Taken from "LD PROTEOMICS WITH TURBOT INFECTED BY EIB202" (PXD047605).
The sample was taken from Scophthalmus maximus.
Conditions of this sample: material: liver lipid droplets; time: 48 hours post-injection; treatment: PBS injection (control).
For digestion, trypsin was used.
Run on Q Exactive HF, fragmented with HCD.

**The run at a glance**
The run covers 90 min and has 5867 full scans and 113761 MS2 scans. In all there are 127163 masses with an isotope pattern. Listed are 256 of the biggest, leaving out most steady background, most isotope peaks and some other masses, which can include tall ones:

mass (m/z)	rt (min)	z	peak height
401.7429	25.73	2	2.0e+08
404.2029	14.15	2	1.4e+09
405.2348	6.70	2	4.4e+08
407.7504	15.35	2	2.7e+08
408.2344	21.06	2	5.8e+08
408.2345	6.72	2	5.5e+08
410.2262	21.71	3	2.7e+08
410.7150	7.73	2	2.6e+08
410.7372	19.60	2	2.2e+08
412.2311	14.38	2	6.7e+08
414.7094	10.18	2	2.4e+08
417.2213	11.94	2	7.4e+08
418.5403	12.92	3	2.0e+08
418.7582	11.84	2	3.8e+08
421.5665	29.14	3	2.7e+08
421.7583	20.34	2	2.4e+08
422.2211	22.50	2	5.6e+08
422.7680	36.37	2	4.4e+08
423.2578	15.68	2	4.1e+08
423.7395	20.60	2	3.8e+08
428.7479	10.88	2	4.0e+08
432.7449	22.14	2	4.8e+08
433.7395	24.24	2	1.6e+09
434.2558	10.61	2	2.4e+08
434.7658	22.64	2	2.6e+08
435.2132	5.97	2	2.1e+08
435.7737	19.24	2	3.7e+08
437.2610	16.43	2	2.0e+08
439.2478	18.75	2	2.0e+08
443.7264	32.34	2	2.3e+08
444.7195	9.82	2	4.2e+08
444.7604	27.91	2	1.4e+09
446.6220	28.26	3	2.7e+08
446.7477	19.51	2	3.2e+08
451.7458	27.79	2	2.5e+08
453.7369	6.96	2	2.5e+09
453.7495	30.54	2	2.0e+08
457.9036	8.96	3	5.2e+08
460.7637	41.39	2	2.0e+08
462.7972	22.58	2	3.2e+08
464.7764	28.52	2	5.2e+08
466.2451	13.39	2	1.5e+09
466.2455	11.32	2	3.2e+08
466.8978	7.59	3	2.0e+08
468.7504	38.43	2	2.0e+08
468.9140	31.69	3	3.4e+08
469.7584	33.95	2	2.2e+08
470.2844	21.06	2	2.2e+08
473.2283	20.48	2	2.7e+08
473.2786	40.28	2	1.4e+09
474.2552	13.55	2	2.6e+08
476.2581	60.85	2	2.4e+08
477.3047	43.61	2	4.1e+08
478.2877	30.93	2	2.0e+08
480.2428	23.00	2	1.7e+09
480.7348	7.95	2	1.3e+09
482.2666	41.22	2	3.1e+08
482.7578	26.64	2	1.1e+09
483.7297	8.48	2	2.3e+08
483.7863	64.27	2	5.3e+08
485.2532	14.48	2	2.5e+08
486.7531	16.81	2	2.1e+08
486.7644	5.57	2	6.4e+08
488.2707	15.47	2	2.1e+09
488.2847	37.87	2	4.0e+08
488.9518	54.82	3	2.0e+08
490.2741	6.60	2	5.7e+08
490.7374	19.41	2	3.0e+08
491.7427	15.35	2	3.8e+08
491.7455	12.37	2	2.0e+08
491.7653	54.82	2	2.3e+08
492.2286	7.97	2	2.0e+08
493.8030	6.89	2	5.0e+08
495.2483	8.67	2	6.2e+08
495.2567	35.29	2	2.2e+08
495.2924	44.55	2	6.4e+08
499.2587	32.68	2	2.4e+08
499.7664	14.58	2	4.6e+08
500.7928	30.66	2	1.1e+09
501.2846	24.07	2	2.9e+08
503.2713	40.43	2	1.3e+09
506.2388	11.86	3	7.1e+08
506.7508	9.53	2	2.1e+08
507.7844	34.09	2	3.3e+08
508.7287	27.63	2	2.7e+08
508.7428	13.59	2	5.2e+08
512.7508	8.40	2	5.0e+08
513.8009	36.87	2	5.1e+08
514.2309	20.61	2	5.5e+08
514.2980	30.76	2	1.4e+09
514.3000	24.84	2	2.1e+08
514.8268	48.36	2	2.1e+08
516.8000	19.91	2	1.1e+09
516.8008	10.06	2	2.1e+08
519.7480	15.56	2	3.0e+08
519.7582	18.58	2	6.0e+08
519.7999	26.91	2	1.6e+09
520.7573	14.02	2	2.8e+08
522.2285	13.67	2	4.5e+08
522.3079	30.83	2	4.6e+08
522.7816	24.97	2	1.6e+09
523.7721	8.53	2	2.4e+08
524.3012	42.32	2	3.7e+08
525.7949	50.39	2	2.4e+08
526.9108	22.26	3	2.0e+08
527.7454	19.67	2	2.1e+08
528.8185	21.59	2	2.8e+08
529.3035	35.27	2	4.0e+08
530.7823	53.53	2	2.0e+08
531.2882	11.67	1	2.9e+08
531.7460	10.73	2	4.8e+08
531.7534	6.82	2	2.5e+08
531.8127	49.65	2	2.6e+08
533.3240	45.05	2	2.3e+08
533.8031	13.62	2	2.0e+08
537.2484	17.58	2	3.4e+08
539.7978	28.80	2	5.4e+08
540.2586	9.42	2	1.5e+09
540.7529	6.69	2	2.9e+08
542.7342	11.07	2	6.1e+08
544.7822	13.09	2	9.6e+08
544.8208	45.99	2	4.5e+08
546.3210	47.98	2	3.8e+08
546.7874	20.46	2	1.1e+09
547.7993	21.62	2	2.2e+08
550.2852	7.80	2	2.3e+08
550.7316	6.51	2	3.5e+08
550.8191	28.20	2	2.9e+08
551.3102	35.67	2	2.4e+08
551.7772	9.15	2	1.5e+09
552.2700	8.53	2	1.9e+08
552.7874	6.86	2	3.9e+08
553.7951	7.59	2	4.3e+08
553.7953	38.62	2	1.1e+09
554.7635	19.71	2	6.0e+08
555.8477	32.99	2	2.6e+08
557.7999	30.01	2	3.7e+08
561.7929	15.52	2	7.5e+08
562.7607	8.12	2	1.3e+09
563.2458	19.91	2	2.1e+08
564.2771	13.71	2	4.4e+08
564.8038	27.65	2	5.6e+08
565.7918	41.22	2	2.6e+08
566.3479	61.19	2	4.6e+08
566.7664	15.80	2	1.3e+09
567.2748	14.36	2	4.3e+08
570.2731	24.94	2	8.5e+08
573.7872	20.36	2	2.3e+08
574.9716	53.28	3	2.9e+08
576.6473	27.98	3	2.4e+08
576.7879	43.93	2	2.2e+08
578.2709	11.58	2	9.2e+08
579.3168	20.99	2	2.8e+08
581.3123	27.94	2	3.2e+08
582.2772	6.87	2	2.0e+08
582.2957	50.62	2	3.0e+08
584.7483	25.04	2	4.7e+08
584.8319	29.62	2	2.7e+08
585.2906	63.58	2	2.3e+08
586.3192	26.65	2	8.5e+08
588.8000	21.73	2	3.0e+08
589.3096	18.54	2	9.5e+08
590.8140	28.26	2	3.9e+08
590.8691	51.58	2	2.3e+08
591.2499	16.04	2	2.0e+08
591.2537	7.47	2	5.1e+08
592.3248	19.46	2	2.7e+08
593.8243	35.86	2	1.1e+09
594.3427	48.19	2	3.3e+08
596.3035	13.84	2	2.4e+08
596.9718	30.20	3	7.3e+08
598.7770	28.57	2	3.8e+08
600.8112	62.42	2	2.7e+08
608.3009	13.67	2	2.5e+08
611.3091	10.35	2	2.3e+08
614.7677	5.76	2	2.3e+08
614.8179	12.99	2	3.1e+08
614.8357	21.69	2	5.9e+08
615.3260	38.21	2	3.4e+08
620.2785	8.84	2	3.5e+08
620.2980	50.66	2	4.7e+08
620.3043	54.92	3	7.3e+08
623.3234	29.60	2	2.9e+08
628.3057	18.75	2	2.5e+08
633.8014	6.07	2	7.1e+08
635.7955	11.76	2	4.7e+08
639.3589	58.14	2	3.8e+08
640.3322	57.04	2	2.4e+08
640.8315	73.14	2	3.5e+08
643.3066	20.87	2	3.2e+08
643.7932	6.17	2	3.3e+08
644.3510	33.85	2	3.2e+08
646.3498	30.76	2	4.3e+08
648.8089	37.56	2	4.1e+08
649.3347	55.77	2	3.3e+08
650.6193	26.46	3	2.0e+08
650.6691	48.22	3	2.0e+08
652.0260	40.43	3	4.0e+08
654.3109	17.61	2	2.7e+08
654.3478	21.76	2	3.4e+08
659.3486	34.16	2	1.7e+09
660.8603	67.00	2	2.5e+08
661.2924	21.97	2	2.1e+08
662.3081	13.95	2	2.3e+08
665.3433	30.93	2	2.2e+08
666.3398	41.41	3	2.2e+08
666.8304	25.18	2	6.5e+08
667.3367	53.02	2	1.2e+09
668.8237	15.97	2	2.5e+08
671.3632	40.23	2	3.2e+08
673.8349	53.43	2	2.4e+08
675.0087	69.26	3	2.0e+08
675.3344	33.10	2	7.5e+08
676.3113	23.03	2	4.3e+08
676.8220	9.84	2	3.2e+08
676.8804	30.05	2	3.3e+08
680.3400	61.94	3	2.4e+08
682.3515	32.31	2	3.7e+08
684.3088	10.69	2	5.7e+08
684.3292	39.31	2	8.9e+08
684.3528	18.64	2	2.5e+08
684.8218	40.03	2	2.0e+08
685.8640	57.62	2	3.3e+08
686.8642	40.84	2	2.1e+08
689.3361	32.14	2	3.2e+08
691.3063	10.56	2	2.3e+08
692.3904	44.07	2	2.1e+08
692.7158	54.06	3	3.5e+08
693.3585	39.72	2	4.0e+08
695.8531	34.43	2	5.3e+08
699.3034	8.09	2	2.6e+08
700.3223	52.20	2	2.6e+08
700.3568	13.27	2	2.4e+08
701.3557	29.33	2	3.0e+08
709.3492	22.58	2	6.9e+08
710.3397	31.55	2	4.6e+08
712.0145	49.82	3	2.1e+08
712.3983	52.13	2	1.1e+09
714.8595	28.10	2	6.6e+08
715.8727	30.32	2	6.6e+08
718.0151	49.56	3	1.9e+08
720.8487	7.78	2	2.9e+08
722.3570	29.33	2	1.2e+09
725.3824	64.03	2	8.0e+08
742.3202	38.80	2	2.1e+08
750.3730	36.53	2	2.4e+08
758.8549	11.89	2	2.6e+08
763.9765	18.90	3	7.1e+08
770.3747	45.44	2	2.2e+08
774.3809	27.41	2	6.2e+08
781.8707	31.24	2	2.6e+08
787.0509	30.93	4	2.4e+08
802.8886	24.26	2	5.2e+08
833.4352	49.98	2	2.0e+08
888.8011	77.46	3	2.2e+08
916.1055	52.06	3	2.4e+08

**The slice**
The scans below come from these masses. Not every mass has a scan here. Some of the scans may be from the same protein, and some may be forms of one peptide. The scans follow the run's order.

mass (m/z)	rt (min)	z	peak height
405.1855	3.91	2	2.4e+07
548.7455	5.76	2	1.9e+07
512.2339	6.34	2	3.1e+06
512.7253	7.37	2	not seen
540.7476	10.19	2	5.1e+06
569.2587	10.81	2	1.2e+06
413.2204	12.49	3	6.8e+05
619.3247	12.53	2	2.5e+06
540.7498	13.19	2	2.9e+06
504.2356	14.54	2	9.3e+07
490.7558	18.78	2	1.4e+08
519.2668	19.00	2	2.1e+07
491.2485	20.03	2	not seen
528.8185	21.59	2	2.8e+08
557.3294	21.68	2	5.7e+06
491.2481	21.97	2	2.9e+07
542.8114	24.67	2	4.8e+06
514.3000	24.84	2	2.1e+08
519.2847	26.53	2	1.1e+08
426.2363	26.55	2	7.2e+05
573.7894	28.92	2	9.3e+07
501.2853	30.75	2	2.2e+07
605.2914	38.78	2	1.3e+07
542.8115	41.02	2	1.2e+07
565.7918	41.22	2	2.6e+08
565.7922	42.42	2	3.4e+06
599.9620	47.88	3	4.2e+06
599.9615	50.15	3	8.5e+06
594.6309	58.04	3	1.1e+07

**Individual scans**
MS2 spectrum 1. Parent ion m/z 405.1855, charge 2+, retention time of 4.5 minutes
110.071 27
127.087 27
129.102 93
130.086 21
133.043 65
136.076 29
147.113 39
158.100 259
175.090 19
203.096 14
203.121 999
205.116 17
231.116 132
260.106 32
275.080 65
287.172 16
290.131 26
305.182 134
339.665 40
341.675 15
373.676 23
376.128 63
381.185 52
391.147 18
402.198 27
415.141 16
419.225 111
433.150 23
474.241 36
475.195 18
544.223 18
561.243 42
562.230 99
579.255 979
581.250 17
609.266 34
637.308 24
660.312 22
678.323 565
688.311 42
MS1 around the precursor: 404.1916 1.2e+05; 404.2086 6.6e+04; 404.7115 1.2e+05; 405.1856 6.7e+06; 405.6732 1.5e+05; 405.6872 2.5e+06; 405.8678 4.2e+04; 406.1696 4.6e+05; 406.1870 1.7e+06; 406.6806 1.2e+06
Candidate sequences:
1. MVC(cam)NTGK [very high, 99%]
Identified fragments:
* 129.102 = y1-H2O
* 130.086 = y1-NH3
* 133.043 = Imm-C(cam)
* 147.113 = y1
* 203.121 = a2
* 231.116 = b2
* 260.106 = internal-VC(cam)
* 275.080 = internal-C(cam)N
* 287.172 = y3-H2O
* 290.131 = y5++
* 305.182 = y3
* 339.665 = y6++
* 376.128 = internal-C(cam)NT
* 391.147 = b3
* 402.198 = y4-NH3
* 419.225 = y4
* 433.150 = internal-C(cam)NTG
* 475.195 = internal-VC(cam)NT
* 561.243 = y5-H2O
* 562.230 = y5-NH3
* 579.255 = y5
* 660.312 = y6-H2O
* 678.323 = y6

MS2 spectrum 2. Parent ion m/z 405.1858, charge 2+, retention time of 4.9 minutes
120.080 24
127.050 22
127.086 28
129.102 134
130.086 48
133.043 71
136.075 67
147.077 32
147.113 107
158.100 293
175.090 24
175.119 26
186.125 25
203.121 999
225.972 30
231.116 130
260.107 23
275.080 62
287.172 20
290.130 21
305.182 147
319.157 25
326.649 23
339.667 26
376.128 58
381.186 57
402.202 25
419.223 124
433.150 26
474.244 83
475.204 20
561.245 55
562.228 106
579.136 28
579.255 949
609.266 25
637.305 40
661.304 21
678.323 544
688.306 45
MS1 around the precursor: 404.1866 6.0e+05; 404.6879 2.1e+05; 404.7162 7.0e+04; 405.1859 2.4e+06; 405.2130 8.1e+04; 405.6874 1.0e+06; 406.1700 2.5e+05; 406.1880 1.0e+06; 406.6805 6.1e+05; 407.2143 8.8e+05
Same precursor as scan 1 and at about the same time. Shared peaks include scan 1's b2, y1, y3, y4, y5, y5++, y6 and y6++.
Candidate sequences:
1. MVC(cam)NTGK [very high, 99%]
Identified fragments:
* 129.102 = y1-H2O
* 130.086 = y1-NH3
* 133.043 = Imm-C(cam)
* 147.113 = y1
* 186.125 = y2-H2O
* 203.121 = a2
* 231.116 = b2
* 260.107 = internal-VC(cam)
* 275.080 = internal-C(cam)N
* 287.172 = y3-H2O
* 290.130 = y5++
* 305.182 = y3
* 339.667 = y6++
* 376.128 = internal-C(cam)NT
* 402.202 = y4-NH3
* 419.223 = y4
* 433.150 = internal-C(cam)NTG
* 561.245 = y5-H2O
* 562.228 = y5-NH3
* 579.255 = y5
* 678.323 = y6

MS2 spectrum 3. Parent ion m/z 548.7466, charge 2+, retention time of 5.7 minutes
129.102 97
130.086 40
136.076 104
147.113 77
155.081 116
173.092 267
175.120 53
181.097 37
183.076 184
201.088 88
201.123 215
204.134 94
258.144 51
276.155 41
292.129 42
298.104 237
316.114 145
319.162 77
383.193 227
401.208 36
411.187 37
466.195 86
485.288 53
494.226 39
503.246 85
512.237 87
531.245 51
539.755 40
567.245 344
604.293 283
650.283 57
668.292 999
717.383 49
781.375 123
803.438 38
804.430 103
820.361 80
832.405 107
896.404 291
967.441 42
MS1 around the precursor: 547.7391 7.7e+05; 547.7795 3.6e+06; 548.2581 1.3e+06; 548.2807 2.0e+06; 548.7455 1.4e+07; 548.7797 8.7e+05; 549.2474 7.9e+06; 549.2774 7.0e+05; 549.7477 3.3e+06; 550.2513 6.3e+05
Candidate sequences:
1. EADITTM(ox)DGK [very high, 99%]
Identified fragments:
* 129.102 = y1-H2O
* 130.086 = y1-NH3
* 147.113 = y1
* 173.092 = a2
* 183.076 = b2-H2O
* 201.088 = b2
* 204.134 = y2
* 298.104 = b3-H2O
* 316.114 = b3
* 319.162 = y3
* 411.187 = b4-H2O
* 466.195 = y4
* 503.246 = y5-CH4SO
* 512.237 = b5-H2O
* 567.245 = y5
* 604.293 = y6-CH4SO
* 650.283 = y6-H2O
* 668.292 = y6
* 717.383 = y7-CH4SO
* 781.375 = y7
* 832.405 = y8-CH4SO
* 896.404 = y8
* 967.441 = y9

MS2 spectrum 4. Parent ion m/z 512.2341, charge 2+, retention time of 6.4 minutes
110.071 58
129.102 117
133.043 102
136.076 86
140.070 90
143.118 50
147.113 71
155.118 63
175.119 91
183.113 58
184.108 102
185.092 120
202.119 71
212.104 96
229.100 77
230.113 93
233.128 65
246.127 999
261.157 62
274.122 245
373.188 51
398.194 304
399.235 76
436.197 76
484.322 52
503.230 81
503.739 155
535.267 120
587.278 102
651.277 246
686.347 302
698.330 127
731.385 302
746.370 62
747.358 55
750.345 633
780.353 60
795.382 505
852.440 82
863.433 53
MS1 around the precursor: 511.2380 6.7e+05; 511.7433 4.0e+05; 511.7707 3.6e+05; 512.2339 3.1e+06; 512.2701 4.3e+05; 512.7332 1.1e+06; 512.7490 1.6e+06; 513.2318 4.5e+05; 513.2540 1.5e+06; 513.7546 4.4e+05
Candidate sequences:
1. C(cam)IVNM(ox)EGGK [very high, 99%]
Identified fragments:
* 129.102 = y1-H2O
* 133.043 = a1
* 147.113 = y1
* 246.127 = a2
* 261.157 = y3
* 274.122 = b2
* 373.188 = b3
* 503.230 = precursor-H2O++
* 587.278 = y6-CH4SO
* 651.277 = y6
* 686.347 = y7-CH4SO
* 750.345 = y7
* 863.433 = y8

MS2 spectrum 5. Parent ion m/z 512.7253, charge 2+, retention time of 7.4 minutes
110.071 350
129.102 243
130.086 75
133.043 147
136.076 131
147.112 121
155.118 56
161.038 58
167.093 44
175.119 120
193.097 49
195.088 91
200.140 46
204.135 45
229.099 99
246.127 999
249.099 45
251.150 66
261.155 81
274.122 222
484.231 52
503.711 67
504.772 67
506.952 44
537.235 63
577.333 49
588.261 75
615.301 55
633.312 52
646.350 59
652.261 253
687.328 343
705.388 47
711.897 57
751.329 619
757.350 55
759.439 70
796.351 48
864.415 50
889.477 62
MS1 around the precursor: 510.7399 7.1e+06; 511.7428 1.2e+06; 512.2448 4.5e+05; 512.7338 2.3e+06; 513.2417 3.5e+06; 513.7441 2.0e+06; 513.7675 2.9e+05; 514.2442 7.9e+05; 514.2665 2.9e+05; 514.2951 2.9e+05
Relative to scan 4, the neutral mass is about 0.98 Da heavier. Shared peaks include that scan's b2, y1 and y3. Moved by the same mass: scan 4's y6 to 652.261, y7 to 751.329, y8 to 864.415.
Candidate sequences:
1. C(cam)IVN(deam)M(ox)EGGK [very high, 99%]
Identified fragments:
* 129.102 = y1-H2O
* 130.086 = y1-NH3
* 133.043 = a1
* 147.112 = y1
* 204.135 = y2
* 246.127 = a2
* 261.155 = y3
* 274.122 = b2
* 537.235 = y5
* 588.261 = y6-CH4SO
* 652.261 = y6
* 687.328 = y7-CH4SO
* 751.329 = y7
* 864.415 = y8

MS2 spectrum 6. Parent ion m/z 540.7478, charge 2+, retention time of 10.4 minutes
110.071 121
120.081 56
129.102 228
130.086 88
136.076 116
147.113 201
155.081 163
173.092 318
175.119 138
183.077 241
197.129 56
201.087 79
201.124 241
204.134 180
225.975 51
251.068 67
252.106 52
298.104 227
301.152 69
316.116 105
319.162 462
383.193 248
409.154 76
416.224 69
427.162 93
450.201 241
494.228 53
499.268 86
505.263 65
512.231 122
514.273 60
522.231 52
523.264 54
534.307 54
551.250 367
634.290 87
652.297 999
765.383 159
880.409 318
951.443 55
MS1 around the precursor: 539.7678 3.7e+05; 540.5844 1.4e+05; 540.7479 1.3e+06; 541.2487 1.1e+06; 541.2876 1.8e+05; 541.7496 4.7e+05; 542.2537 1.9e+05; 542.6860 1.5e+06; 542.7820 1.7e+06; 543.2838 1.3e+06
Compared with scan 3, this peptide measures about 16.00 Da lighter. Shared peaks include that scan's b2, b3, y1, y2 and y3. Moved by the same mass: scan 3's y4 to 450.201, y5 to 551.250, y6 to 652.297, y7 to 765.383, y8 to 880.409.
Candidate sequences:
1. EADITTMDGK [very high, 99%]
Identified fragments:
* 129.102 = y1-H2O
* 130.086 = y1-NH3
* 147.113 = y1
* 173.092 = a2
* 183.077 = b2-H2O
* 201.087 = b2
* 204.134 = y2
* 298.104 = b3-H2O
* 301.152 = y3-H2O
* 316.116 = b3
* 319.162 = y3
* 383.193 = y7++
* 450.201 = y4
* 512.231 = b5-H2O
* 551.250 = y5
* 634.290 = y6-H2O
* 652.297 = y6
* 765.383 = y7
* 880.409 = y8
* 951.443 = y9

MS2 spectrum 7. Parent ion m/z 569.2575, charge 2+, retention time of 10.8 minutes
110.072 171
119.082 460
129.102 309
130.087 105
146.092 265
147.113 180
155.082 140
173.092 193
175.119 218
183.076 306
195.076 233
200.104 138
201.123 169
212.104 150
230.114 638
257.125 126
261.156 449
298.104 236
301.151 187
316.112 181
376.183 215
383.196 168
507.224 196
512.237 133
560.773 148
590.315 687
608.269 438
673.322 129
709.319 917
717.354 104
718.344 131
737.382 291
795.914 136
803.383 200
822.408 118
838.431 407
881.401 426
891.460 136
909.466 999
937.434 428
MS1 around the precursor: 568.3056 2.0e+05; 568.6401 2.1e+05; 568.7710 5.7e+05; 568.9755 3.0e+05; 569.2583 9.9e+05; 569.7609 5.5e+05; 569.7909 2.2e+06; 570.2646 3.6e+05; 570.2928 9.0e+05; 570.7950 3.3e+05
Candidate sequences: unknown

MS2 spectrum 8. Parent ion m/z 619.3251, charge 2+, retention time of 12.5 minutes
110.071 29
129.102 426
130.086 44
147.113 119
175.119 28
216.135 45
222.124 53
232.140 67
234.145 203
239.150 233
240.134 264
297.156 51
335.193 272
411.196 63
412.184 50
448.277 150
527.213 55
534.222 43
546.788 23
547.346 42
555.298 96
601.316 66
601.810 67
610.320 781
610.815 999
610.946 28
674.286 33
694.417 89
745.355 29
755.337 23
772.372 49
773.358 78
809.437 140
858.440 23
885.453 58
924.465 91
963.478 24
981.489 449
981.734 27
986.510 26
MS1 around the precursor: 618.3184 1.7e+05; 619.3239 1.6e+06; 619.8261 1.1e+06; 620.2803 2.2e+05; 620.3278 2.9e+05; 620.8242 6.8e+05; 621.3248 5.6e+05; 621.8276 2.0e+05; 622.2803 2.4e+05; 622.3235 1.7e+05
Candidate sequences:
1. QKGN(deam)DFVITSK [very high, 99%]
Identified fragments:
* 129.102 = y1-H2O
* 130.086 = y1-NH3
* 147.113 = y1
* 216.135 = y2-H2O
* 234.145 = y2
* 239.150 = b2-H2O
* 240.134 = b2-NH3
* 297.156 = b3-NH3
* 335.193 = y3
* 411.196 = b4-H2O
* 412.184 = b4-NH3
* 448.277 = y4
* 527.213 = b5-NH3
* 546.788 = y10-NH3++
* 547.346 = y5
* 555.298 = y10++
* 610.320 = precursor-H2O++
* 610.815 = precursor-NH3++
* 674.286 = b6-NH3
* 694.417 = y6
* 809.437 = y7
* 885.453 = b8-H2O
* 924.465 = y8
* 963.478 = y9-H2O
* 981.489 = y9

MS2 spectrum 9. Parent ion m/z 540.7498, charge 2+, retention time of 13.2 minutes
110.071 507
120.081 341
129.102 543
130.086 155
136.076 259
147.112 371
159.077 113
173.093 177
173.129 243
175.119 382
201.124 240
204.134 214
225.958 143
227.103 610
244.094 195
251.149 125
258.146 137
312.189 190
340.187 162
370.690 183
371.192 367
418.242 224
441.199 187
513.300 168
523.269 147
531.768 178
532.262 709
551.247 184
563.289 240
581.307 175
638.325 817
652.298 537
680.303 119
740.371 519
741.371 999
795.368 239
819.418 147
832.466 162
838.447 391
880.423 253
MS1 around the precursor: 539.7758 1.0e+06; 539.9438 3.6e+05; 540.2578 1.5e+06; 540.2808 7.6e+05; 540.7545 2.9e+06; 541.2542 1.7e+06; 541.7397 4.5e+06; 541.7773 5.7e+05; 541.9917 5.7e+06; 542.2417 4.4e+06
The same precursor as scan 6, but 3 min later. Shared peaks include that scan's y1, y2, y5, y6 and y8.
Candidate sequences:
1. EADITTMDGK [very high, 99%]
Identified fragments:
* 129.102 = y1-H2O
* 130.086 = y1-NH3
* 147.112 = y1
* 173.093 = a2
* 204.134 = y2
* 551.247 = y5
* 652.298 = y6
* 880.423 = y8
Likely also present: QDSLGYSGVR (2+, m/z 541.27): y1 175.119, b2 244.094, y4 418.242, y5 581.307, y6 638.325, y8 838.447

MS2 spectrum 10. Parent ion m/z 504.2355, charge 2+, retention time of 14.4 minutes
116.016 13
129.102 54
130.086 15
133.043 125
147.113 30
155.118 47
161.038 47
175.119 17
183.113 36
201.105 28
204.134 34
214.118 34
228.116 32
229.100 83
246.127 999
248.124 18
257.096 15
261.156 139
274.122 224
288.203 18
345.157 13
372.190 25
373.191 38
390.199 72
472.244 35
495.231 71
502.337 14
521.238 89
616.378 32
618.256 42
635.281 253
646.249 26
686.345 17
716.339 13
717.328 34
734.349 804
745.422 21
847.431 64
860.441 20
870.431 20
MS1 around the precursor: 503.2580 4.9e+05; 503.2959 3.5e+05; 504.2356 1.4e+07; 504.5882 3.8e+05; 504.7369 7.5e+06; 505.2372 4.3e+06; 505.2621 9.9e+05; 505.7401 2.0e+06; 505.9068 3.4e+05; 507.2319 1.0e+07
Against scan 4, the neutral mass is about 16.00 Da lighter. Shared peaks include that scan's b2, b3, y1 and y3. Shifted by that mass: scan 4's y6 to 635.281, y7 to 734.349, y8 to 847.431.
Candidate sequences:
1. C(cam)IVNMEGGK [very high, 99%]
Identified fragments:
* 129.102 = y1-H2O
* 130.086 = y1-NH3
* 133.043 = a1
* 147.113 = y1
* 204.134 = y2
* 214.118 = internal-VN
* 246.127 = a2
* 261.156 = y3
* 274.122 = b2
* 345.157 = internal-VNM
* 372.190 = y4-H2O
* 373.191 = b3
* 390.199 = y4
* 495.231 = precursor-H2O++
* 521.238 = y5
* 618.256 = y6-NH3
* 635.281 = y6
* 716.339 = y7-H2O
* 717.328 = y7-NH3
* 734.349 = y7
* 847.431 = y8
Likely also present: M(ox)DENTLLR (2+, m/z 504.24): y1 175.119, y2 288.203, y4 502.337, y5 616.378, y6 745.422, y7 860.441

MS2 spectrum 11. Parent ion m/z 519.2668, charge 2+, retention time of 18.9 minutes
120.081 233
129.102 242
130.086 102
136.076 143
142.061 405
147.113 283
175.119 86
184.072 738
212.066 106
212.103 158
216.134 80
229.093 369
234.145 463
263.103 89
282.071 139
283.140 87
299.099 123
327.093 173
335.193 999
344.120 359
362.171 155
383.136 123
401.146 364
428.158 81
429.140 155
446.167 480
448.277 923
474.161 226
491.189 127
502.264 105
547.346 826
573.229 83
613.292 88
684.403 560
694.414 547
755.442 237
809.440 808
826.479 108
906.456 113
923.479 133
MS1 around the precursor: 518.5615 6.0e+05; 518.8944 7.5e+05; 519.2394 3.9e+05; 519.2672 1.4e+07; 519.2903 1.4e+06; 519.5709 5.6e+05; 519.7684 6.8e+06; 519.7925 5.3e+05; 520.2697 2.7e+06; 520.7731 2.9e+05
Against scan 8, this peptide measures about 200.12 Da lighter. The peaks in common include scan 8's y1, y2, y3, y4, y5, y6 and y7.
Candidate sequences:
1. (cam)-GNDFVITSK [moderate, 75%]
Identified fragments:
* 120.081 = Imm-F
* 129.102 = y1-H2O
* 130.086 = y1-NH3
* 147.113 = y1
* 212.066 = b2-NH3
* 216.134 = y2-H2O
* 229.093 = b2
* 234.145 = y2
* 263.103 = internal-DF
* 327.093 = b3-NH3
* 335.193 = y3
* 344.120 = b3
* 362.171 = internal-DFV
* 448.277 = y4
* 474.161 = b4-NH3
* 491.189 = b4
* 547.346 = y5
* 573.229 = b5-NH3
* 694.414 = y6
* 809.440 = y7
* 906.456 = y8-NH3
* 923.479 = y8

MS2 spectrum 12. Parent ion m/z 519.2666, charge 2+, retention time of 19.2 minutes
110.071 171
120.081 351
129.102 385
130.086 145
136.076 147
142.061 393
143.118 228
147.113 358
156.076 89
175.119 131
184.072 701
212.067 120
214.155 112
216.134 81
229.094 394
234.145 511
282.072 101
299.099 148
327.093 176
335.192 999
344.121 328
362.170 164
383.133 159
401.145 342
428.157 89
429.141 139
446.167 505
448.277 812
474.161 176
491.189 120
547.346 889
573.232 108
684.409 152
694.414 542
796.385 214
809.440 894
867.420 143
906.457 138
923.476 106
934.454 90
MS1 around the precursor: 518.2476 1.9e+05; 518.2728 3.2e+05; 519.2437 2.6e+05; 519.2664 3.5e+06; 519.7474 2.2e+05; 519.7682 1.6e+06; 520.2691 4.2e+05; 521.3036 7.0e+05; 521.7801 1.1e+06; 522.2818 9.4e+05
Against scan 8, this peptide measures about 200.12 Da lighter. The peaks in common include that scan's y1, y2, y3, y4, y5, y6 and y7.
Candidate sequences:
1. (cam)-GNDFVITSK [moderate, 65%]
Identified fragments:
* 120.081 = Imm-F
* 129.102 = y1-H2O
* 130.086 = y1-NH3
* 147.113 = y1
* 212.067 = b2-NH3
* 216.134 = y2-H2O
* 229.094 = b2
* 234.145 = y2
* 327.093 = b3-NH3
* 335.192 = y3
* 344.121 = b3
* 362.170 = internal-DFV
* 448.277 = y4
* 474.161 = b4-NH3
* 491.189 = b4
* 547.346 = y5
* 573.232 = b5-NH3
* 694.414 = y6
* 809.440 = y7
* 906.457 = y8-NH3
* 923.476 = y8

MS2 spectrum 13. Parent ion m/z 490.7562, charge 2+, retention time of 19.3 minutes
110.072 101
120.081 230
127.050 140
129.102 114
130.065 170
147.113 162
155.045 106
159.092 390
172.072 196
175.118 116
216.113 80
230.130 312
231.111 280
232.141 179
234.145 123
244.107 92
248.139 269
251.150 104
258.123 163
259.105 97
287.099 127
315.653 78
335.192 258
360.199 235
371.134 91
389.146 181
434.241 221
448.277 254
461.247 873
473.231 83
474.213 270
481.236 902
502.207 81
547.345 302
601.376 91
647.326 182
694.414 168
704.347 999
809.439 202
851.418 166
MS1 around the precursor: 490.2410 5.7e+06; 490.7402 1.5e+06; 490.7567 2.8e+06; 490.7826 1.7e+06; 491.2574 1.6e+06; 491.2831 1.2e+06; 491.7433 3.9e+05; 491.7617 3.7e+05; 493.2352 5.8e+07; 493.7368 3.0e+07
Compared with scan 8, this peptide measures about 257.14 Da lighter. Shared peaks include that scan's y1, y2, y3, y4, y5, y6 and y7.
Candidate sequences:
1. GNDFVITSK [very high, 99%]
Identified fragments:
* 120.081 = Imm-F
* 129.102 = y1-H2O
* 147.113 = y1
* 155.045 = b2-NH3
* 172.072 = b2
* 234.145 = y2
* 259.105 = a3
* 287.099 = b3
* 335.192 = y3
* 448.277 = y4
* 547.345 = y5
* 694.414 = y6
* 809.439 = y7
Likely also present: QFGWTQGR (2+, m/z 490.24): y1 175.118, y2 232.141, y3 360.199, y4 461.247, y5 647.326, y6 704.347, y7 851.418

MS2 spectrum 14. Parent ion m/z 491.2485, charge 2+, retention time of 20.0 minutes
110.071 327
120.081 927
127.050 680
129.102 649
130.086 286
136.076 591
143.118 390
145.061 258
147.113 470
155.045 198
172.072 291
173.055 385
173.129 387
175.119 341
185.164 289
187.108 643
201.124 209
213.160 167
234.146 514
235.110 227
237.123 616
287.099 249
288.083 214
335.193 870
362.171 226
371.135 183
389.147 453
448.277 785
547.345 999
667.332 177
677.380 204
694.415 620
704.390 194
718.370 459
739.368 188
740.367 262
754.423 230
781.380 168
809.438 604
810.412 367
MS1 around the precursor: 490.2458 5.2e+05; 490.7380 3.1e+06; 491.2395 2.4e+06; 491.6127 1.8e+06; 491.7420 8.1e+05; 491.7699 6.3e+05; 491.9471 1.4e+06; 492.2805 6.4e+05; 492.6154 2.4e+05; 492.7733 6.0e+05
Relative to scan 13, this peptide measures about 0.98 Da heavier. The peaks in common include that scan's y1, y2, y3, y4, y5, y6 and y7. Moved by the same mass: that scan's b2 to 173.055, b3 to 288.083.
Candidate sequences:
1. GN(deam)DFVITSK [high, 95%]
Identified fragments:
* 120.081 = Imm-F
* 129.102 = y1-H2O
* 130.086 = y1-NH3
* 145.061 = a2
* 147.113 = y1
* 155.045 = b2-H2O
* 173.055 = b2
* 185.164 = internal-VI-CO
* 213.160 = internal-VI
* 234.146 = y2
* 288.083 = b3
* 335.193 = y3
* 362.171 = internal-DFV
* 448.277 = y4
* 547.345 = y5
* 694.415 = y6
* 809.438 = y7

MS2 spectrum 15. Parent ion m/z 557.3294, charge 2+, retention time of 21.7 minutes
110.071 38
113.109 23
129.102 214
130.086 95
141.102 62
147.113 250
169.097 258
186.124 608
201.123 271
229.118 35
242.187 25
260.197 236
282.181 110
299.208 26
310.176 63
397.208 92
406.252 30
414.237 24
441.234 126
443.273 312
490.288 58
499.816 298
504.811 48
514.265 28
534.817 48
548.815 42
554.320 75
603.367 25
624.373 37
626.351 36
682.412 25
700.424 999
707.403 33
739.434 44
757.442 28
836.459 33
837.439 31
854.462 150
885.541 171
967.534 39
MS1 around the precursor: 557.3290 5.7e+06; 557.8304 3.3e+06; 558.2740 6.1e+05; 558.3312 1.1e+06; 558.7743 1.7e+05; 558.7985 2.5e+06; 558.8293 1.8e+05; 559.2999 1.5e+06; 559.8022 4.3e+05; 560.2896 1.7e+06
Candidate sequences:
1. DIK(cam)PITEIK [high, 90%]
Identified fragments:
* 129.102 = y1-H2O
* 130.086 = y1-NH3
* 147.113 = y1
* 201.123 = a2
* 229.118 = b2
* 242.187 = y2-H2O
* 260.197 = y2
* 299.208 = internal-IK(cam)
* 397.208 = b3-NH3
* 414.237 = b3
* 441.234 = internal-PITE
* 443.273 = y7++
* 490.288 = y4
* 499.816 = y8++
* 548.815 = precursor-NH3++
* 554.320 = internal-PITEI
* 603.367 = y5
* 624.373 = b5
* 682.412 = y6-H2O
* 700.424 = y6
* 707.403 = b6-H2O
* 837.439 = b7-NH3
* 854.462 = b7
* 885.541 = y7

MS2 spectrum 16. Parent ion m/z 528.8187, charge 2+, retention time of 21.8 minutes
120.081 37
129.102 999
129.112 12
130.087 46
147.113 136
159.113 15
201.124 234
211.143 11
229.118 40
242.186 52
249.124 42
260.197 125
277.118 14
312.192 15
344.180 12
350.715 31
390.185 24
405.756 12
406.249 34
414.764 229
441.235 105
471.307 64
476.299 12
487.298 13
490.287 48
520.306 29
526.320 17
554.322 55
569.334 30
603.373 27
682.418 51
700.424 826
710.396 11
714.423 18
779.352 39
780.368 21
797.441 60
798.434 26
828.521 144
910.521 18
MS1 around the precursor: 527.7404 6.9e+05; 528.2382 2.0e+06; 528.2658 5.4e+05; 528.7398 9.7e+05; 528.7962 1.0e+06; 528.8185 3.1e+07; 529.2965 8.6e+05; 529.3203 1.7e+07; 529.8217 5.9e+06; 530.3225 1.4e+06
Against scan 15, the neutral mass is about 57.02 Da lighter. Shared peaks include that scan's b2, y1, y2, y4, y5 and y6. Moved by the same mass, divided by the ion's charge: scan 15's b7 to 797.441, y7 to 828.521, y7++ to 414.764, y8++ to 471.307.
Candidate sequences:
1. DIKPITEIK [very high, 99%]
Identified fragments:
* 129.102 = y1-H2O
* 130.087 = y1-NH3
* 147.113 = y1
* 201.124 = a2
* 211.143 = internal-PI
* 229.118 = b2
* 242.186 = y2-H2O
* 260.197 = y2
* 312.192 = internal-PIT
* 344.180 = internal-ITE
* 350.715 = y6++
* 405.756 = y7-H2O++
* 406.249 = y7-NH3++
* 414.764 = y7++
* 441.235 = internal-PITE
* 471.307 = y8++
* 490.287 = y4
* 520.306 = precursor-NH3++
* 554.322 = internal-PITEI
* 603.373 = y5
* 682.418 = y6-H2O
* 700.424 = y6
* 797.441 = b7
* 828.521 = y7
* 910.521 = b8

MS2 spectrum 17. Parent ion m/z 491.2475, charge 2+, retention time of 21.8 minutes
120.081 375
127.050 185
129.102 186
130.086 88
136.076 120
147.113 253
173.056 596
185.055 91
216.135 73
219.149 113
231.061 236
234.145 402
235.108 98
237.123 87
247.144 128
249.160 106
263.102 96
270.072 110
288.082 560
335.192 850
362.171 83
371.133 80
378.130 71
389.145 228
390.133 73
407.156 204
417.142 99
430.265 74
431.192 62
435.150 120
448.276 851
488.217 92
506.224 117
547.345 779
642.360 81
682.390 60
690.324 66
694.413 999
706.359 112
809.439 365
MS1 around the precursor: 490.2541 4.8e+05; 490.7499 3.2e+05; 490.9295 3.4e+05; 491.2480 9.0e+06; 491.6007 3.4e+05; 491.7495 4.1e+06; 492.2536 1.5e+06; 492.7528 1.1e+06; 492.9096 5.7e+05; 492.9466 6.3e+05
Same precursor as scan 14, but 2 min later. Shared peaks include scan 14's b3, y1, y2, y3, y4, y5, y6 and y7.
Candidate sequences:
1. GN(deam)DFVITSK [high, 95%]
Identified fragments:
* 120.081 = Imm-F
* 129.102 = y1-H2O
* 130.086 = y1-NH3
* 147.113 = y1
* 173.056 = b2
* 216.135 = y2-H2O
* 219.149 = internal-FV-CO
* 231.061 = internal-N(deam)D
* 234.145 = y2
* 235.108 = internal-DF-CO
* 247.144 = internal-FV
* 263.102 = internal-DF
* 270.072 = b3-H2O
* 288.082 = b3
* 335.192 = y3
* 362.171 = internal-DFV
* 378.130 = internal-N(deam)DF
* 407.156 = a4
* 417.142 = b4-H2O
* 430.265 = y4-H2O
* 435.150 = b4
* 448.276 = y4
* 547.345 = y5
* 694.413 = y6
* 809.439 = y7

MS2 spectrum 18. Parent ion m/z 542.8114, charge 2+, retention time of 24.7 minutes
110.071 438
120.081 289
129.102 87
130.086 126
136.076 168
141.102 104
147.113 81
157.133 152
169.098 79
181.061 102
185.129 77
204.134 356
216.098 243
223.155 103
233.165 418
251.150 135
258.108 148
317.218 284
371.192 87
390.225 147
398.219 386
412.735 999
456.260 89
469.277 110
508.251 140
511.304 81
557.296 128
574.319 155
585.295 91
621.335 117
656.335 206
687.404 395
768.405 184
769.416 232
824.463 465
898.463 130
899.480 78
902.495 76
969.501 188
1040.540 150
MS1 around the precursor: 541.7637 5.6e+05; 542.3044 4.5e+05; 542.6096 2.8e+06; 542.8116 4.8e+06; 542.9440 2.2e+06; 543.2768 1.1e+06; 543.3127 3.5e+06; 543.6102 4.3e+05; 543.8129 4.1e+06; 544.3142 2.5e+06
Candidate sequences: none found

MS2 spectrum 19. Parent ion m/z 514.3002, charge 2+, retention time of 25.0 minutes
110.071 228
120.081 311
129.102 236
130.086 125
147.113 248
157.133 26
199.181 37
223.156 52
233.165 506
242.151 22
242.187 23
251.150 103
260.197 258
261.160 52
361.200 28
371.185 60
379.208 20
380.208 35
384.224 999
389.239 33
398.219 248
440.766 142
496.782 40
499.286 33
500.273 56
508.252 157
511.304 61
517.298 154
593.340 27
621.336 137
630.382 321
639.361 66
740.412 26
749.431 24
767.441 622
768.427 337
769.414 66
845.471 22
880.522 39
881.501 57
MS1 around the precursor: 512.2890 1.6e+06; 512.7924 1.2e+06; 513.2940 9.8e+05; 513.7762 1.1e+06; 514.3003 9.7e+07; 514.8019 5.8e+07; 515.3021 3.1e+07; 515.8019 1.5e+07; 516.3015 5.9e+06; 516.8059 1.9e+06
Candidate sequences:
1. FIHIQELK [very high, 99%]
Identified fragments:
* 110.071 = Imm-H
* 120.081 = Imm-F
* 129.102 = y1-H2O
* 130.086 = y1-NH3
* 147.113 = y1
* 223.156 = internal-IH-CO
* 233.165 = a2
* 242.151 = internal-IQ
* 242.187 = y2-H2O
* 251.150 = internal-IH
* 260.197 = y2
* 261.160 = b2
* 379.208 = internal-HIQ
* 380.208 = b3-H2O
* 384.224 = y6++
* 389.239 = y3
* 398.219 = b3
* 440.766 = y7++
* 499.286 = y4-H2O
* 500.273 = y4-NH3
* 508.252 = internal-HIQE
* 511.304 = b4
* 517.298 = y4
* 630.382 = y5
* 639.361 = b5
* 749.431 = y6-H2O
* 767.441 = y6
* 880.522 = y7

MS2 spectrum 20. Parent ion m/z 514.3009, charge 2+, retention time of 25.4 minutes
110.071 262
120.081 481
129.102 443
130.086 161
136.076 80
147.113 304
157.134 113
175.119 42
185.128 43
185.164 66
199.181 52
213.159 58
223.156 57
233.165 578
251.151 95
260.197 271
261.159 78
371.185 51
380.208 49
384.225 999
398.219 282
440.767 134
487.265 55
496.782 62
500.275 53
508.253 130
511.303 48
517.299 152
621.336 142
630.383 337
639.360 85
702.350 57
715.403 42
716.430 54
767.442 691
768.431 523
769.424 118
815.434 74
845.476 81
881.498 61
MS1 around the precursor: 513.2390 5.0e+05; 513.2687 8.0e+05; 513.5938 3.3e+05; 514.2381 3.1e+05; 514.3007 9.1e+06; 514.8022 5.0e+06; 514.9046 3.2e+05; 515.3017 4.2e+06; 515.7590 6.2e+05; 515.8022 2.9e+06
The same precursor as scan 19 and at about the same time. Recurring here: scan 19's b5, y1, y2, y4, y5, y6, y6++ and y7++.
Candidate sequences:
1. FIHIQELK [very high, 99%]
Identified fragments:
* 110.071 = Imm-H
* 120.081 = Imm-F
* 129.102 = y1-H2O
* 130.086 = y1-NH3
* 147.113 = y1
* 223.156 = internal-IH-CO
* 233.165 = a2
* 251.151 = internal-IH
* 260.197 = y2
* 261.159 = b2
* 380.208 = b3-H2O
* 384.225 = y6++
* 398.219 = b3
* 440.767 = y7++
* 500.275 = y4-NH3
* 508.253 = internal-HIQE
* 511.303 = b4
* 517.299 = y4
* 630.383 = y5
* 639.360 = b5
* 767.442 = y6

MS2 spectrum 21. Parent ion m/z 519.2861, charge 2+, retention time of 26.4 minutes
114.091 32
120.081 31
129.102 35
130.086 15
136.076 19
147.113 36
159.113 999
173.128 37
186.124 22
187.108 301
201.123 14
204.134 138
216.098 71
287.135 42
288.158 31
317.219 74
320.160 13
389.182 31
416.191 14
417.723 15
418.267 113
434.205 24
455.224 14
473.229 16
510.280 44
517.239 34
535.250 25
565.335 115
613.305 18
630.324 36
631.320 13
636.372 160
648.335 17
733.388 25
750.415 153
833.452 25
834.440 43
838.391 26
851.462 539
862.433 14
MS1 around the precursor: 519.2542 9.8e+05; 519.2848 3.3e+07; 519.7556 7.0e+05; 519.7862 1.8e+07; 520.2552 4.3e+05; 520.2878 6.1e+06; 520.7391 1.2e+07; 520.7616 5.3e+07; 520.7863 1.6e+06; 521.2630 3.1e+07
Candidate sequences:
1. SVTNAFTIGK [very high, 99%]
Identified fragments:
* 120.081 = Imm-F
* 129.102 = y1-H2O
* 130.086 = y1-NH3
* 147.113 = y1
* 159.113 = a2
* 173.128 = internal-VT-CO
* 186.124 = y2-H2O
* 187.108 = b2
* 201.123 = internal-VT
* 204.134 = y2
* 216.098 = internal-TN
* 287.135 = internal-TNA
* 288.158 = b3
* 317.219 = y3
* 320.160 = internal-AFT
* 417.723 = y8-NH3++
* 418.267 = y4
* 434.205 = internal-TNAF
* 455.224 = b5-H2O
* 510.280 = precursor-H2O++
* 565.335 = y5
* 636.372 = y6
* 733.388 = y7-NH3
* 750.415 = y7
* 833.452 = y8-H2O
* 834.440 = b8
* 851.462 = y8

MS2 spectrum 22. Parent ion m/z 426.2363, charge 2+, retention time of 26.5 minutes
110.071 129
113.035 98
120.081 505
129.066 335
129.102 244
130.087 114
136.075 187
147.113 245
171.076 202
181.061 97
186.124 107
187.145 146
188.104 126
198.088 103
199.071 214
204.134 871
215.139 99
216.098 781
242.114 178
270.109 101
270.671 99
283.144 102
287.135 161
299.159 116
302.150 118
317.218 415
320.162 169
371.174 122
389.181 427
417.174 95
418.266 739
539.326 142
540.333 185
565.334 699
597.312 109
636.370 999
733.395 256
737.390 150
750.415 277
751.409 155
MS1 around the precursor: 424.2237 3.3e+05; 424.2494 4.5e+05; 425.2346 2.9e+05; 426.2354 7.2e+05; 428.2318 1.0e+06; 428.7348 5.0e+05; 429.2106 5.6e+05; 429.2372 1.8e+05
Against scan 21, this peptide measures about 186.10 Da lighter. The peaks in common include scan 21's y1, y2, y3, y4, y5, y6 and y7.
Candidate sequences:
1. TNAFTIGK [very high, 99%]
Identified fragments:
* 120.081 = Imm-F
* 129.102 = y1-H2O
* 130.087 = y1-NH3
* 147.113 = y1
* 186.124 = y2-H2O
* 187.145 = internal-TI-CO
* 188.104 = a2
* 198.088 = b2-H2O
* 199.071 = b2-NH3
* 204.134 = y2
* 215.139 = internal-TI
* 216.098 = b2
* 270.109 = b3-NH3
* 287.135 = b3
* 302.150 = internal-AFT-H2O
* 317.218 = y3
* 320.162 = internal-AFT
* 417.174 = b4-NH3
* 418.266 = y4
* 565.334 = y5
* 636.370 = y6
* 733.395 = y7-NH3
* 750.415 = y7

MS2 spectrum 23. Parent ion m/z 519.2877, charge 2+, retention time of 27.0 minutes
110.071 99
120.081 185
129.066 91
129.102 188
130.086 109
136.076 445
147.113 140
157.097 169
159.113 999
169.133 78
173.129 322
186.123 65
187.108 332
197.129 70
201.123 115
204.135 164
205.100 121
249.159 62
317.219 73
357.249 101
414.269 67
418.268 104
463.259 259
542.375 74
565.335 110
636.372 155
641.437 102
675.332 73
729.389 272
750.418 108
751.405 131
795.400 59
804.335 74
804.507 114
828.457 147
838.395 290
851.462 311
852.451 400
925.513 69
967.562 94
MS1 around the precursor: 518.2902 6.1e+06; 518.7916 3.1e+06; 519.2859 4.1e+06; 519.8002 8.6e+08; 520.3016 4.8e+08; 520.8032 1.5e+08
Same precursor as scan 21. The peaks in common include that scan's y1, y2, y3, y4, y5, y6, y7 and y8.
Candidate sequences:
1. SVTNAFTIGK [very high, 99%]
Identified fragments:
* 120.081 = Imm-F
* 129.102 = y1-H2O
* 130.086 = y1-NH3
* 147.113 = y1
* 159.113 = a2
* 173.129 = internal-VT-CO
* 186.123 = y2-H2O
* 187.108 = b2
* 201.123 = internal-VT
* 204.135 = y2
* 317.219 = y3
* 418.268 = y4
* 565.335 = y5
* 636.372 = y6
* 750.418 = y7
* 851.462 = y8

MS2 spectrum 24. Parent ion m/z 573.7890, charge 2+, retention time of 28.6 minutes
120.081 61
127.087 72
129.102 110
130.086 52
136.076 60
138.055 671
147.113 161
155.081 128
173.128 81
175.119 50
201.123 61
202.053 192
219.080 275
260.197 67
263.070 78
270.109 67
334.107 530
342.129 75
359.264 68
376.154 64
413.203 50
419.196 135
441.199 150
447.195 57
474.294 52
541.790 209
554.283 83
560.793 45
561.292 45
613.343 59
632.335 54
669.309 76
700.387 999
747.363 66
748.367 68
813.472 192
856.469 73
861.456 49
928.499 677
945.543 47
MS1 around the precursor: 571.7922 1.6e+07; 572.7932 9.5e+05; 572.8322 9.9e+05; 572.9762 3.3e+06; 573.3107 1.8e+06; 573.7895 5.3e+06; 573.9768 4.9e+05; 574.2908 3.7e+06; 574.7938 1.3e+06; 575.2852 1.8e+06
Candidate sequences:
1. AM(ox)DLPEDVIK [very high, 99%]
Identified fragments:
* 129.102 = y1-H2O
* 130.086 = y1-NH3
* 147.113 = y1
* 155.081 = b2-CH4SO
* 219.080 = b2
* 260.197 = y2
* 263.070 = internal-M(ox)D
* 270.109 = b3-CH4SO
* 334.107 = b3
* 342.129 = internal-PED
* 359.264 = y3
* 376.154 = internal-M(ox)DL
* 419.196 = a4
* 441.199 = internal-PEDV
* 447.195 = b4
* 474.294 = y4
* 541.790 = precursor-CH4SO++
* 554.283 = internal-PEDVI
* 700.387 = y6
* 813.472 = y7
* 928.499 = y8

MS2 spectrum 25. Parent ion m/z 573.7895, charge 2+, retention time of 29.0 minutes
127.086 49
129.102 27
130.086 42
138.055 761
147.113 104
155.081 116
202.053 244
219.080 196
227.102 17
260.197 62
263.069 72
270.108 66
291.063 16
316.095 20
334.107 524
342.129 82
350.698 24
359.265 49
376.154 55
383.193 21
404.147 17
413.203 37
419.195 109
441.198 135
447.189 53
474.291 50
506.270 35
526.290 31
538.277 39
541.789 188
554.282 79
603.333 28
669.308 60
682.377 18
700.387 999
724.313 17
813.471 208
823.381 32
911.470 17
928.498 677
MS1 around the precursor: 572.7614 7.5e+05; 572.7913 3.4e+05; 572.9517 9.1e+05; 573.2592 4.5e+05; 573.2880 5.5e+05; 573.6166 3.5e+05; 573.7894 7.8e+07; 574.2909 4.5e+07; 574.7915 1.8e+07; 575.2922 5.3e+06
Same precursor as scan 24 and at about the same time. Shared peaks include scan 24's b4, y1, y2, y3, y4, y6, y7 and y8.
Candidate sequences:
1. AM(ox)DLPEDVIK [very high, 99%]
Identified fragments:
* 129.102 = y1-H2O
* 130.086 = y1-NH3
* 147.113 = y1
* 155.081 = b2-CH4SO
* 219.080 = b2
* 227.102 = internal-PE
* 260.197 = y2
* 263.069 = internal-M(ox)D
* 270.108 = b3-CH4SO
* 316.095 = b3-H2O
* 334.107 = b3
* 342.129 = internal-PED
* 350.698 = y6++
* 359.265 = y3
* 376.154 = internal-M(ox)DL
* 383.193 = b4-CH4SO
* 419.195 = a4
* 441.198 = internal-PEDV
* 447.189 = b4
* 474.291 = y4
* 541.789 = precursor-CH4SO++
* 554.282 = internal-PEDVI
* 603.333 = y5
* 682.377 = y6-H2O
* 700.387 = y6
* 724.313 = b7-CH4SO
* 813.471 = y7
* 823.381 = b8-CH4SO
* 911.470 = y8-NH3
* 928.498 = y8

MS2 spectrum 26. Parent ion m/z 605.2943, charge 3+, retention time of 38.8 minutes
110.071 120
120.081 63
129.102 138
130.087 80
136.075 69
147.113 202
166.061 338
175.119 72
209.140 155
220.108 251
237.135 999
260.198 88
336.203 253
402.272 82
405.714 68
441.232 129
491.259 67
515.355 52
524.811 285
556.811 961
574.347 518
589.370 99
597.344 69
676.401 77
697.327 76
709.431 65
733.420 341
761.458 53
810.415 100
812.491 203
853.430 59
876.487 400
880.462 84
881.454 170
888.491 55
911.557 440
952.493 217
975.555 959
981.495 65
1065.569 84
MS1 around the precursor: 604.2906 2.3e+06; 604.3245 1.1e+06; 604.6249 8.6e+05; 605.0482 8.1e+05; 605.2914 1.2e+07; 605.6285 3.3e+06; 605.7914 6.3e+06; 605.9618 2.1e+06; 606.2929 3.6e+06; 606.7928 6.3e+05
Candidate sequences:
1. GGEM(ox)VETLTM(ox)GSTSLIR [high, 90%]
Identified fragments:
* 175.119 = y1
* 491.259 = y9++
* 589.370 = y5
* 676.401 = y6
* 733.420 = y7
* 880.462 = y8
* 981.495 = y9

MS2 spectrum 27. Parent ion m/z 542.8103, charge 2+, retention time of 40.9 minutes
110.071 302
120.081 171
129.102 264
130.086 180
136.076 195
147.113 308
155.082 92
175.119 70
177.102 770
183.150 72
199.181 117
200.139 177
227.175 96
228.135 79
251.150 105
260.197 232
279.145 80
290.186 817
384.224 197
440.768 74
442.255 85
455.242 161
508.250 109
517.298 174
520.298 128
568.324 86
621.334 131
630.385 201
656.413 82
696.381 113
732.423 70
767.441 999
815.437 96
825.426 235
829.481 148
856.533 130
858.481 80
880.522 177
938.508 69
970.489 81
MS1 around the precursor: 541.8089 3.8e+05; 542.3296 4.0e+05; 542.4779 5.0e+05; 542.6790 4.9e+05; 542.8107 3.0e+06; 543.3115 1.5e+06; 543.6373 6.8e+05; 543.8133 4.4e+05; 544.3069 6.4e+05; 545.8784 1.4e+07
Relative to scan 20, the neutral mass is about 57.02 Da heavier. Shared peaks include scan 20's y1, y2, y4, y5, y6, y6++ and y7++. Moved by the same mass: that scan's b3 to 455.242, b4 to 568.324, b5 to 696.381.
Candidate sequences:
1. (cam)-FIHIQELK [high, 85%]
Identified fragments:
* 110.071 = Imm-H
* 120.081 = Imm-F
* 129.102 = y1-H2O
* 130.086 = y1-NH3
* 147.113 = y1
* 177.102 = a1
* 251.150 = internal-IH
* 260.197 = y2
* 290.186 = a2
* 384.224 = y6++
* 440.768 = y7++
* 455.242 = b3
* 508.250 = internal-HIQE
* 517.298 = y4
* 568.324 = b4
* 630.385 = y5
* 696.381 = b5
* 767.441 = y6
* 825.426 = b6
* 880.522 = y7
* 938.508 = b7

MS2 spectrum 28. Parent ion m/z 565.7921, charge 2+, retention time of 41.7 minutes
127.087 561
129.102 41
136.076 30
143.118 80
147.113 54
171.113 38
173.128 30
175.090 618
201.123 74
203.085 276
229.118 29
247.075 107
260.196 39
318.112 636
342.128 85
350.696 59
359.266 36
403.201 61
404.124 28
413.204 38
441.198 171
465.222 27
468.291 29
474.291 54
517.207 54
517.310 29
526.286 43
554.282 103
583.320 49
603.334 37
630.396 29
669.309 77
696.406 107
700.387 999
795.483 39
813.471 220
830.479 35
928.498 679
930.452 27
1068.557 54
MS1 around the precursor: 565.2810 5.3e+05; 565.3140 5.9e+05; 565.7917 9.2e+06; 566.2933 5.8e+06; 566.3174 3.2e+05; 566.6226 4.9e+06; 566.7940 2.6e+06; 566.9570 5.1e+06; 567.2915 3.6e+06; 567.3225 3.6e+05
Compared with scan 24, the neutral mass is about 15.99 Da lighter. Shared peaks include scan 24's y1, y2, y3, y4, y6, y7 and y8. Shifted by that mass: that scan's b2 to 203.085, b3 to 318.112.
Candidate sequences:
1. AMDLPEDVIK [very high, 99%]
Identified fragments:
* 129.102 = y1-H2O
* 147.113 = y1
* 175.090 = a2
* 201.123 = internal-DL-CO
* 203.085 = b2
* 229.118 = internal-DL
* 247.075 = internal-MD
* 260.196 = y2
* 318.112 = b3
* 342.128 = internal-PED
* 350.696 = y6++
* 359.266 = y3
* 441.198 = internal-PEDV
* 474.291 = y4
* 554.282 = internal-PEDVI
* 603.334 = y5
* 700.387 = y6
* 813.471 = y7
* 928.498 = y8
Likely also present: IC(cam)DQISDAVLDAHLK (3+, m/z 566.62): y4 468.291, b4 517.207, y5 583.320, y6 696.406

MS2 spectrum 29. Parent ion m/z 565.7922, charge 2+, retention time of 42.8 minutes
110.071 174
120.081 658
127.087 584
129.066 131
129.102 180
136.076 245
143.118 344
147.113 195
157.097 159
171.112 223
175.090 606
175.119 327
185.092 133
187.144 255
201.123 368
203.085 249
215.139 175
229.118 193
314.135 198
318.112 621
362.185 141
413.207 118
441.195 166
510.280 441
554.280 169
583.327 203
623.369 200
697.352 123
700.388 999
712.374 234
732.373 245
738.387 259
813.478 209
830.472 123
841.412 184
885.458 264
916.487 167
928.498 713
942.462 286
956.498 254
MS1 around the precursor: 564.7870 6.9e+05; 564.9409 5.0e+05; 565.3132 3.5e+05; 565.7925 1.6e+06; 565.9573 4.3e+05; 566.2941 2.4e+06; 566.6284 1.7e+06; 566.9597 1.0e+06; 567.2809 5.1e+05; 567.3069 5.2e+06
The same precursor as scan 28. Recurring here: that scan's b2, b3, y1, y6, y7 and y8.
Candidate sequences:
1. AMDLPEDVIK [high, 90%]
Identified fragments:
* 129.102 = y1-H2O
* 147.113 = y1
* 175.090 = a2
* 203.085 = b2
* 318.112 = b3
* 441.195 = internal-PEDV
* 554.280 = internal-PEDVI
* 700.388 = y6
* 813.478 = y7
* 928.498 = y8
Likely also present: AGQQGLSVAFDLPTHR (3+, m/z 566.29): b2 129.066, y1 175.119, y4 510.280, y6 738.387, y7 885.458, y8 956.498

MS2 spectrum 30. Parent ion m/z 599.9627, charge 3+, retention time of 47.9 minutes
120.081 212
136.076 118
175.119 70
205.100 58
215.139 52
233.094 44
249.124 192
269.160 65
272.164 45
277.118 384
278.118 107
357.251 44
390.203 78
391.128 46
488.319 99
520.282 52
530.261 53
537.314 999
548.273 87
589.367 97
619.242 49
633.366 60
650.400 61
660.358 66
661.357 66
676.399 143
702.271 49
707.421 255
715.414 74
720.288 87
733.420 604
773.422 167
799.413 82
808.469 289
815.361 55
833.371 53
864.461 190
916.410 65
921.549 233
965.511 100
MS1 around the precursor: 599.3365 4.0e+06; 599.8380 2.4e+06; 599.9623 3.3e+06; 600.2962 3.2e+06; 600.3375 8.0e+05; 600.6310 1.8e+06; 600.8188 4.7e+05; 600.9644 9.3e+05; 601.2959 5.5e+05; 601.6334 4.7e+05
Compared with scan 26, this peptide measures about 15.99 Da lighter. Recurring here: that scan's y1, y5, y6 and y7. Shifted by that mass: that scan's y8 to 864.461, y9 to 965.511.
Candidate sequences:
1. GGEM(ox)VETLTMGSTSLIR [very high, 99%]
Identified fragments:
* 175.119 = y1
* 391.128 = b4
* 488.319 = y4
* 589.367 = y5
* 619.242 = b6
* 676.399 = y6
* 702.271 = b7-H2O
* 715.414 = y7-H2O
* 720.288 = b7
* 733.420 = y7
* 815.361 = b8-H2O
* 833.371 = b8
* 864.461 = y8
* 916.410 = b9-H2O
* 965.511 = y9

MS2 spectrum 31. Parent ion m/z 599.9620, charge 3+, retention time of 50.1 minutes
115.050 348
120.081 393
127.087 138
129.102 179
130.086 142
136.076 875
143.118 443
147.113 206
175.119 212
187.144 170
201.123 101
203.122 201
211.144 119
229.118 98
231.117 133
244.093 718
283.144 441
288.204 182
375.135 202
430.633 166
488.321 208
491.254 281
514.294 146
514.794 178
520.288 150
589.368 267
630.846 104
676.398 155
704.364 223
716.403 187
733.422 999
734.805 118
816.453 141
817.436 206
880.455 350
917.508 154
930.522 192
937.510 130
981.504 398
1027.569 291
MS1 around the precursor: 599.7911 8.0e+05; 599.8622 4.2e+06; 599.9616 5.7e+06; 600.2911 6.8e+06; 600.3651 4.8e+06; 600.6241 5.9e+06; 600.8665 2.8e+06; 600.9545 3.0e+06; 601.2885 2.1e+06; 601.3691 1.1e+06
Same precursor as scan 30, but 2 min later. A modification may sit on another residue here, which would move the fragments between the two sites. The peaks in common include scan 30's y1, y4, y5, y6 and y7.
Candidate sequences:
1. GGEMVETLTM(ox)GSTSLIR [very high, 99%]
Identified fragments:
* 115.050 = b2
* 175.119 = y1
* 201.123 = internal-SL
* 203.122 = internal-MV-CO
* 229.118 = internal-VE
* 231.117 = internal-MV
* 244.093 = b3
* 288.204 = y2
* 375.135 = b4
* 488.321 = y4
* 491.254 = y9++
* 589.368 = y5
* 676.398 = y6
* 733.422 = y7
* 816.453 = y8-CH4SO
* 880.455 = y8
* 917.508 = y9-CH4SO
* 981.504 = y9

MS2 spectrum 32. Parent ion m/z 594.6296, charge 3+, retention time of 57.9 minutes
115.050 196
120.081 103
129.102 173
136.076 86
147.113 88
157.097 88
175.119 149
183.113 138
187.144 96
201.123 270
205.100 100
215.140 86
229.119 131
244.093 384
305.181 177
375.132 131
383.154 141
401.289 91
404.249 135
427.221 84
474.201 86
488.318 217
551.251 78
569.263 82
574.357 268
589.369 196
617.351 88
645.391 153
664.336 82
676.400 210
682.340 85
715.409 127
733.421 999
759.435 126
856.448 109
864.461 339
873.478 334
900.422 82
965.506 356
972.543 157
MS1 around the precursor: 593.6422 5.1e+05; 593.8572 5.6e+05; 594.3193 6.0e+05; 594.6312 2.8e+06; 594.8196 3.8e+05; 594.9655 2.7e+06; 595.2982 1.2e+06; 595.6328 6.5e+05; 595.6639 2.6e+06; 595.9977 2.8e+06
Relative to scan 31, the neutral mass is about 16.00 Da lighter. The peaks in common include that scan's b2, b3, b4, y1, y4, y5, y6 and y7. Shifted by that mass: scan 31's y8 to 864.461, y9 to 965.506.
Candidate sequences:
1. GGEMVETLTMGSTSLIR [very high, 99%]
Identified fragments:
* 115.050 = b2
* 175.119 = y1
* 183.113 = internal-SL-H2O
* 187.144 = internal-TL-CO
* 201.123 = internal-SL
* 215.140 = internal-TL
* 229.119 = internal-VE
* 244.093 = b3
* 375.132 = b4
* 401.289 = y3
* 474.201 = b5
* 488.318 = y4
* 589.369 = y5
* 676.400 = y6
* 715.409 = y7-H2O
* 733.421 = y7
* 864.461 = y8
* 900.422 = b9-H2O
* 965.506 = y9

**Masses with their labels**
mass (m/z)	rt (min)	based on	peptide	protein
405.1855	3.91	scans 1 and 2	MVC(cam)NTGK	fabp10a
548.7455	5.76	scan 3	EADITTM(ox)DGK	fabp10a
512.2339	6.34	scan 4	C(cam)IVNM(ox)EGGK	fabp10a
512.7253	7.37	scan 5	C(cam)IVN(deam)M(ox)EGGK	fabp10a
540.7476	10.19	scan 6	EADITTMDGK	fabp10a
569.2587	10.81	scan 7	unlabelled	-
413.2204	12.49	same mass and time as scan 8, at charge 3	QKGN(deam)DFVITSK	fabp10a
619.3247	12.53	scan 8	QKGN(deam)DFVITSK	fabp10a
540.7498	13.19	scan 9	EADITTMDGK	fabp10a
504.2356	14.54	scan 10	C(cam)IVNMEGGK	fabp10a
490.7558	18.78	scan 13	GNDFVITSK	fabp10a
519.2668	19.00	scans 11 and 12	(cam)-GNDFVITSK (uncertain)	fabp10a, if the peptide is right
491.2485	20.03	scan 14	GN(deam)DFVITSK	fabp10a
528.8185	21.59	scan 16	DIKPITEIK	fabp10a
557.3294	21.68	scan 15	DIK(cam)PITEIK	fabp10a
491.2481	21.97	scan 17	GN(deam)DFVITSK	fabp10a
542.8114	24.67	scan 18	unlabelled	-
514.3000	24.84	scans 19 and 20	FIHIQELK	fabp10a
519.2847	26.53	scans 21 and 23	SVTNAFTIGK	fabp10a
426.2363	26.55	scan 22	TNAFTIGK	fabp10a
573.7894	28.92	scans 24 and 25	AM(ox)DLPEDVIK	fabp10a
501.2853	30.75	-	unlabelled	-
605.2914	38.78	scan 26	GGEM(ox)VETLTM(ox)GSTSLIR	fabp10a
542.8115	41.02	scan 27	(cam)-FIHIQELK	fabp10a
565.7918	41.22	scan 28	AMDLPEDVIK	fabp10a
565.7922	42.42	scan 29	AMDLPEDVIK	fabp10a
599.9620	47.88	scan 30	GGEM(ox)VETLTMGSTSLIR	fabp10a
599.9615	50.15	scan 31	GGEMVETLTM(ox)GSTSLIR	fabp10a
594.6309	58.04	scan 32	GGEMVETLTMGSTSLIR	fabp10a

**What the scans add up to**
- Scans 1, 2, 3, 4, 5, 6, 8, 9, 10, 13, 14, 15, 16, 17, 19, 20, 21, 22, 23, 24, 25, 26, 27, 28, 29, 30, 31 and 32: 11 peptides of Fatty acid-binding protein, liver-type (fabp10a, A0A2U9AX53). These scans cover residues 21-30, 34-53, 58-77 and 81-121 of its 126 residues. Scans 11 and 12 may belong here too.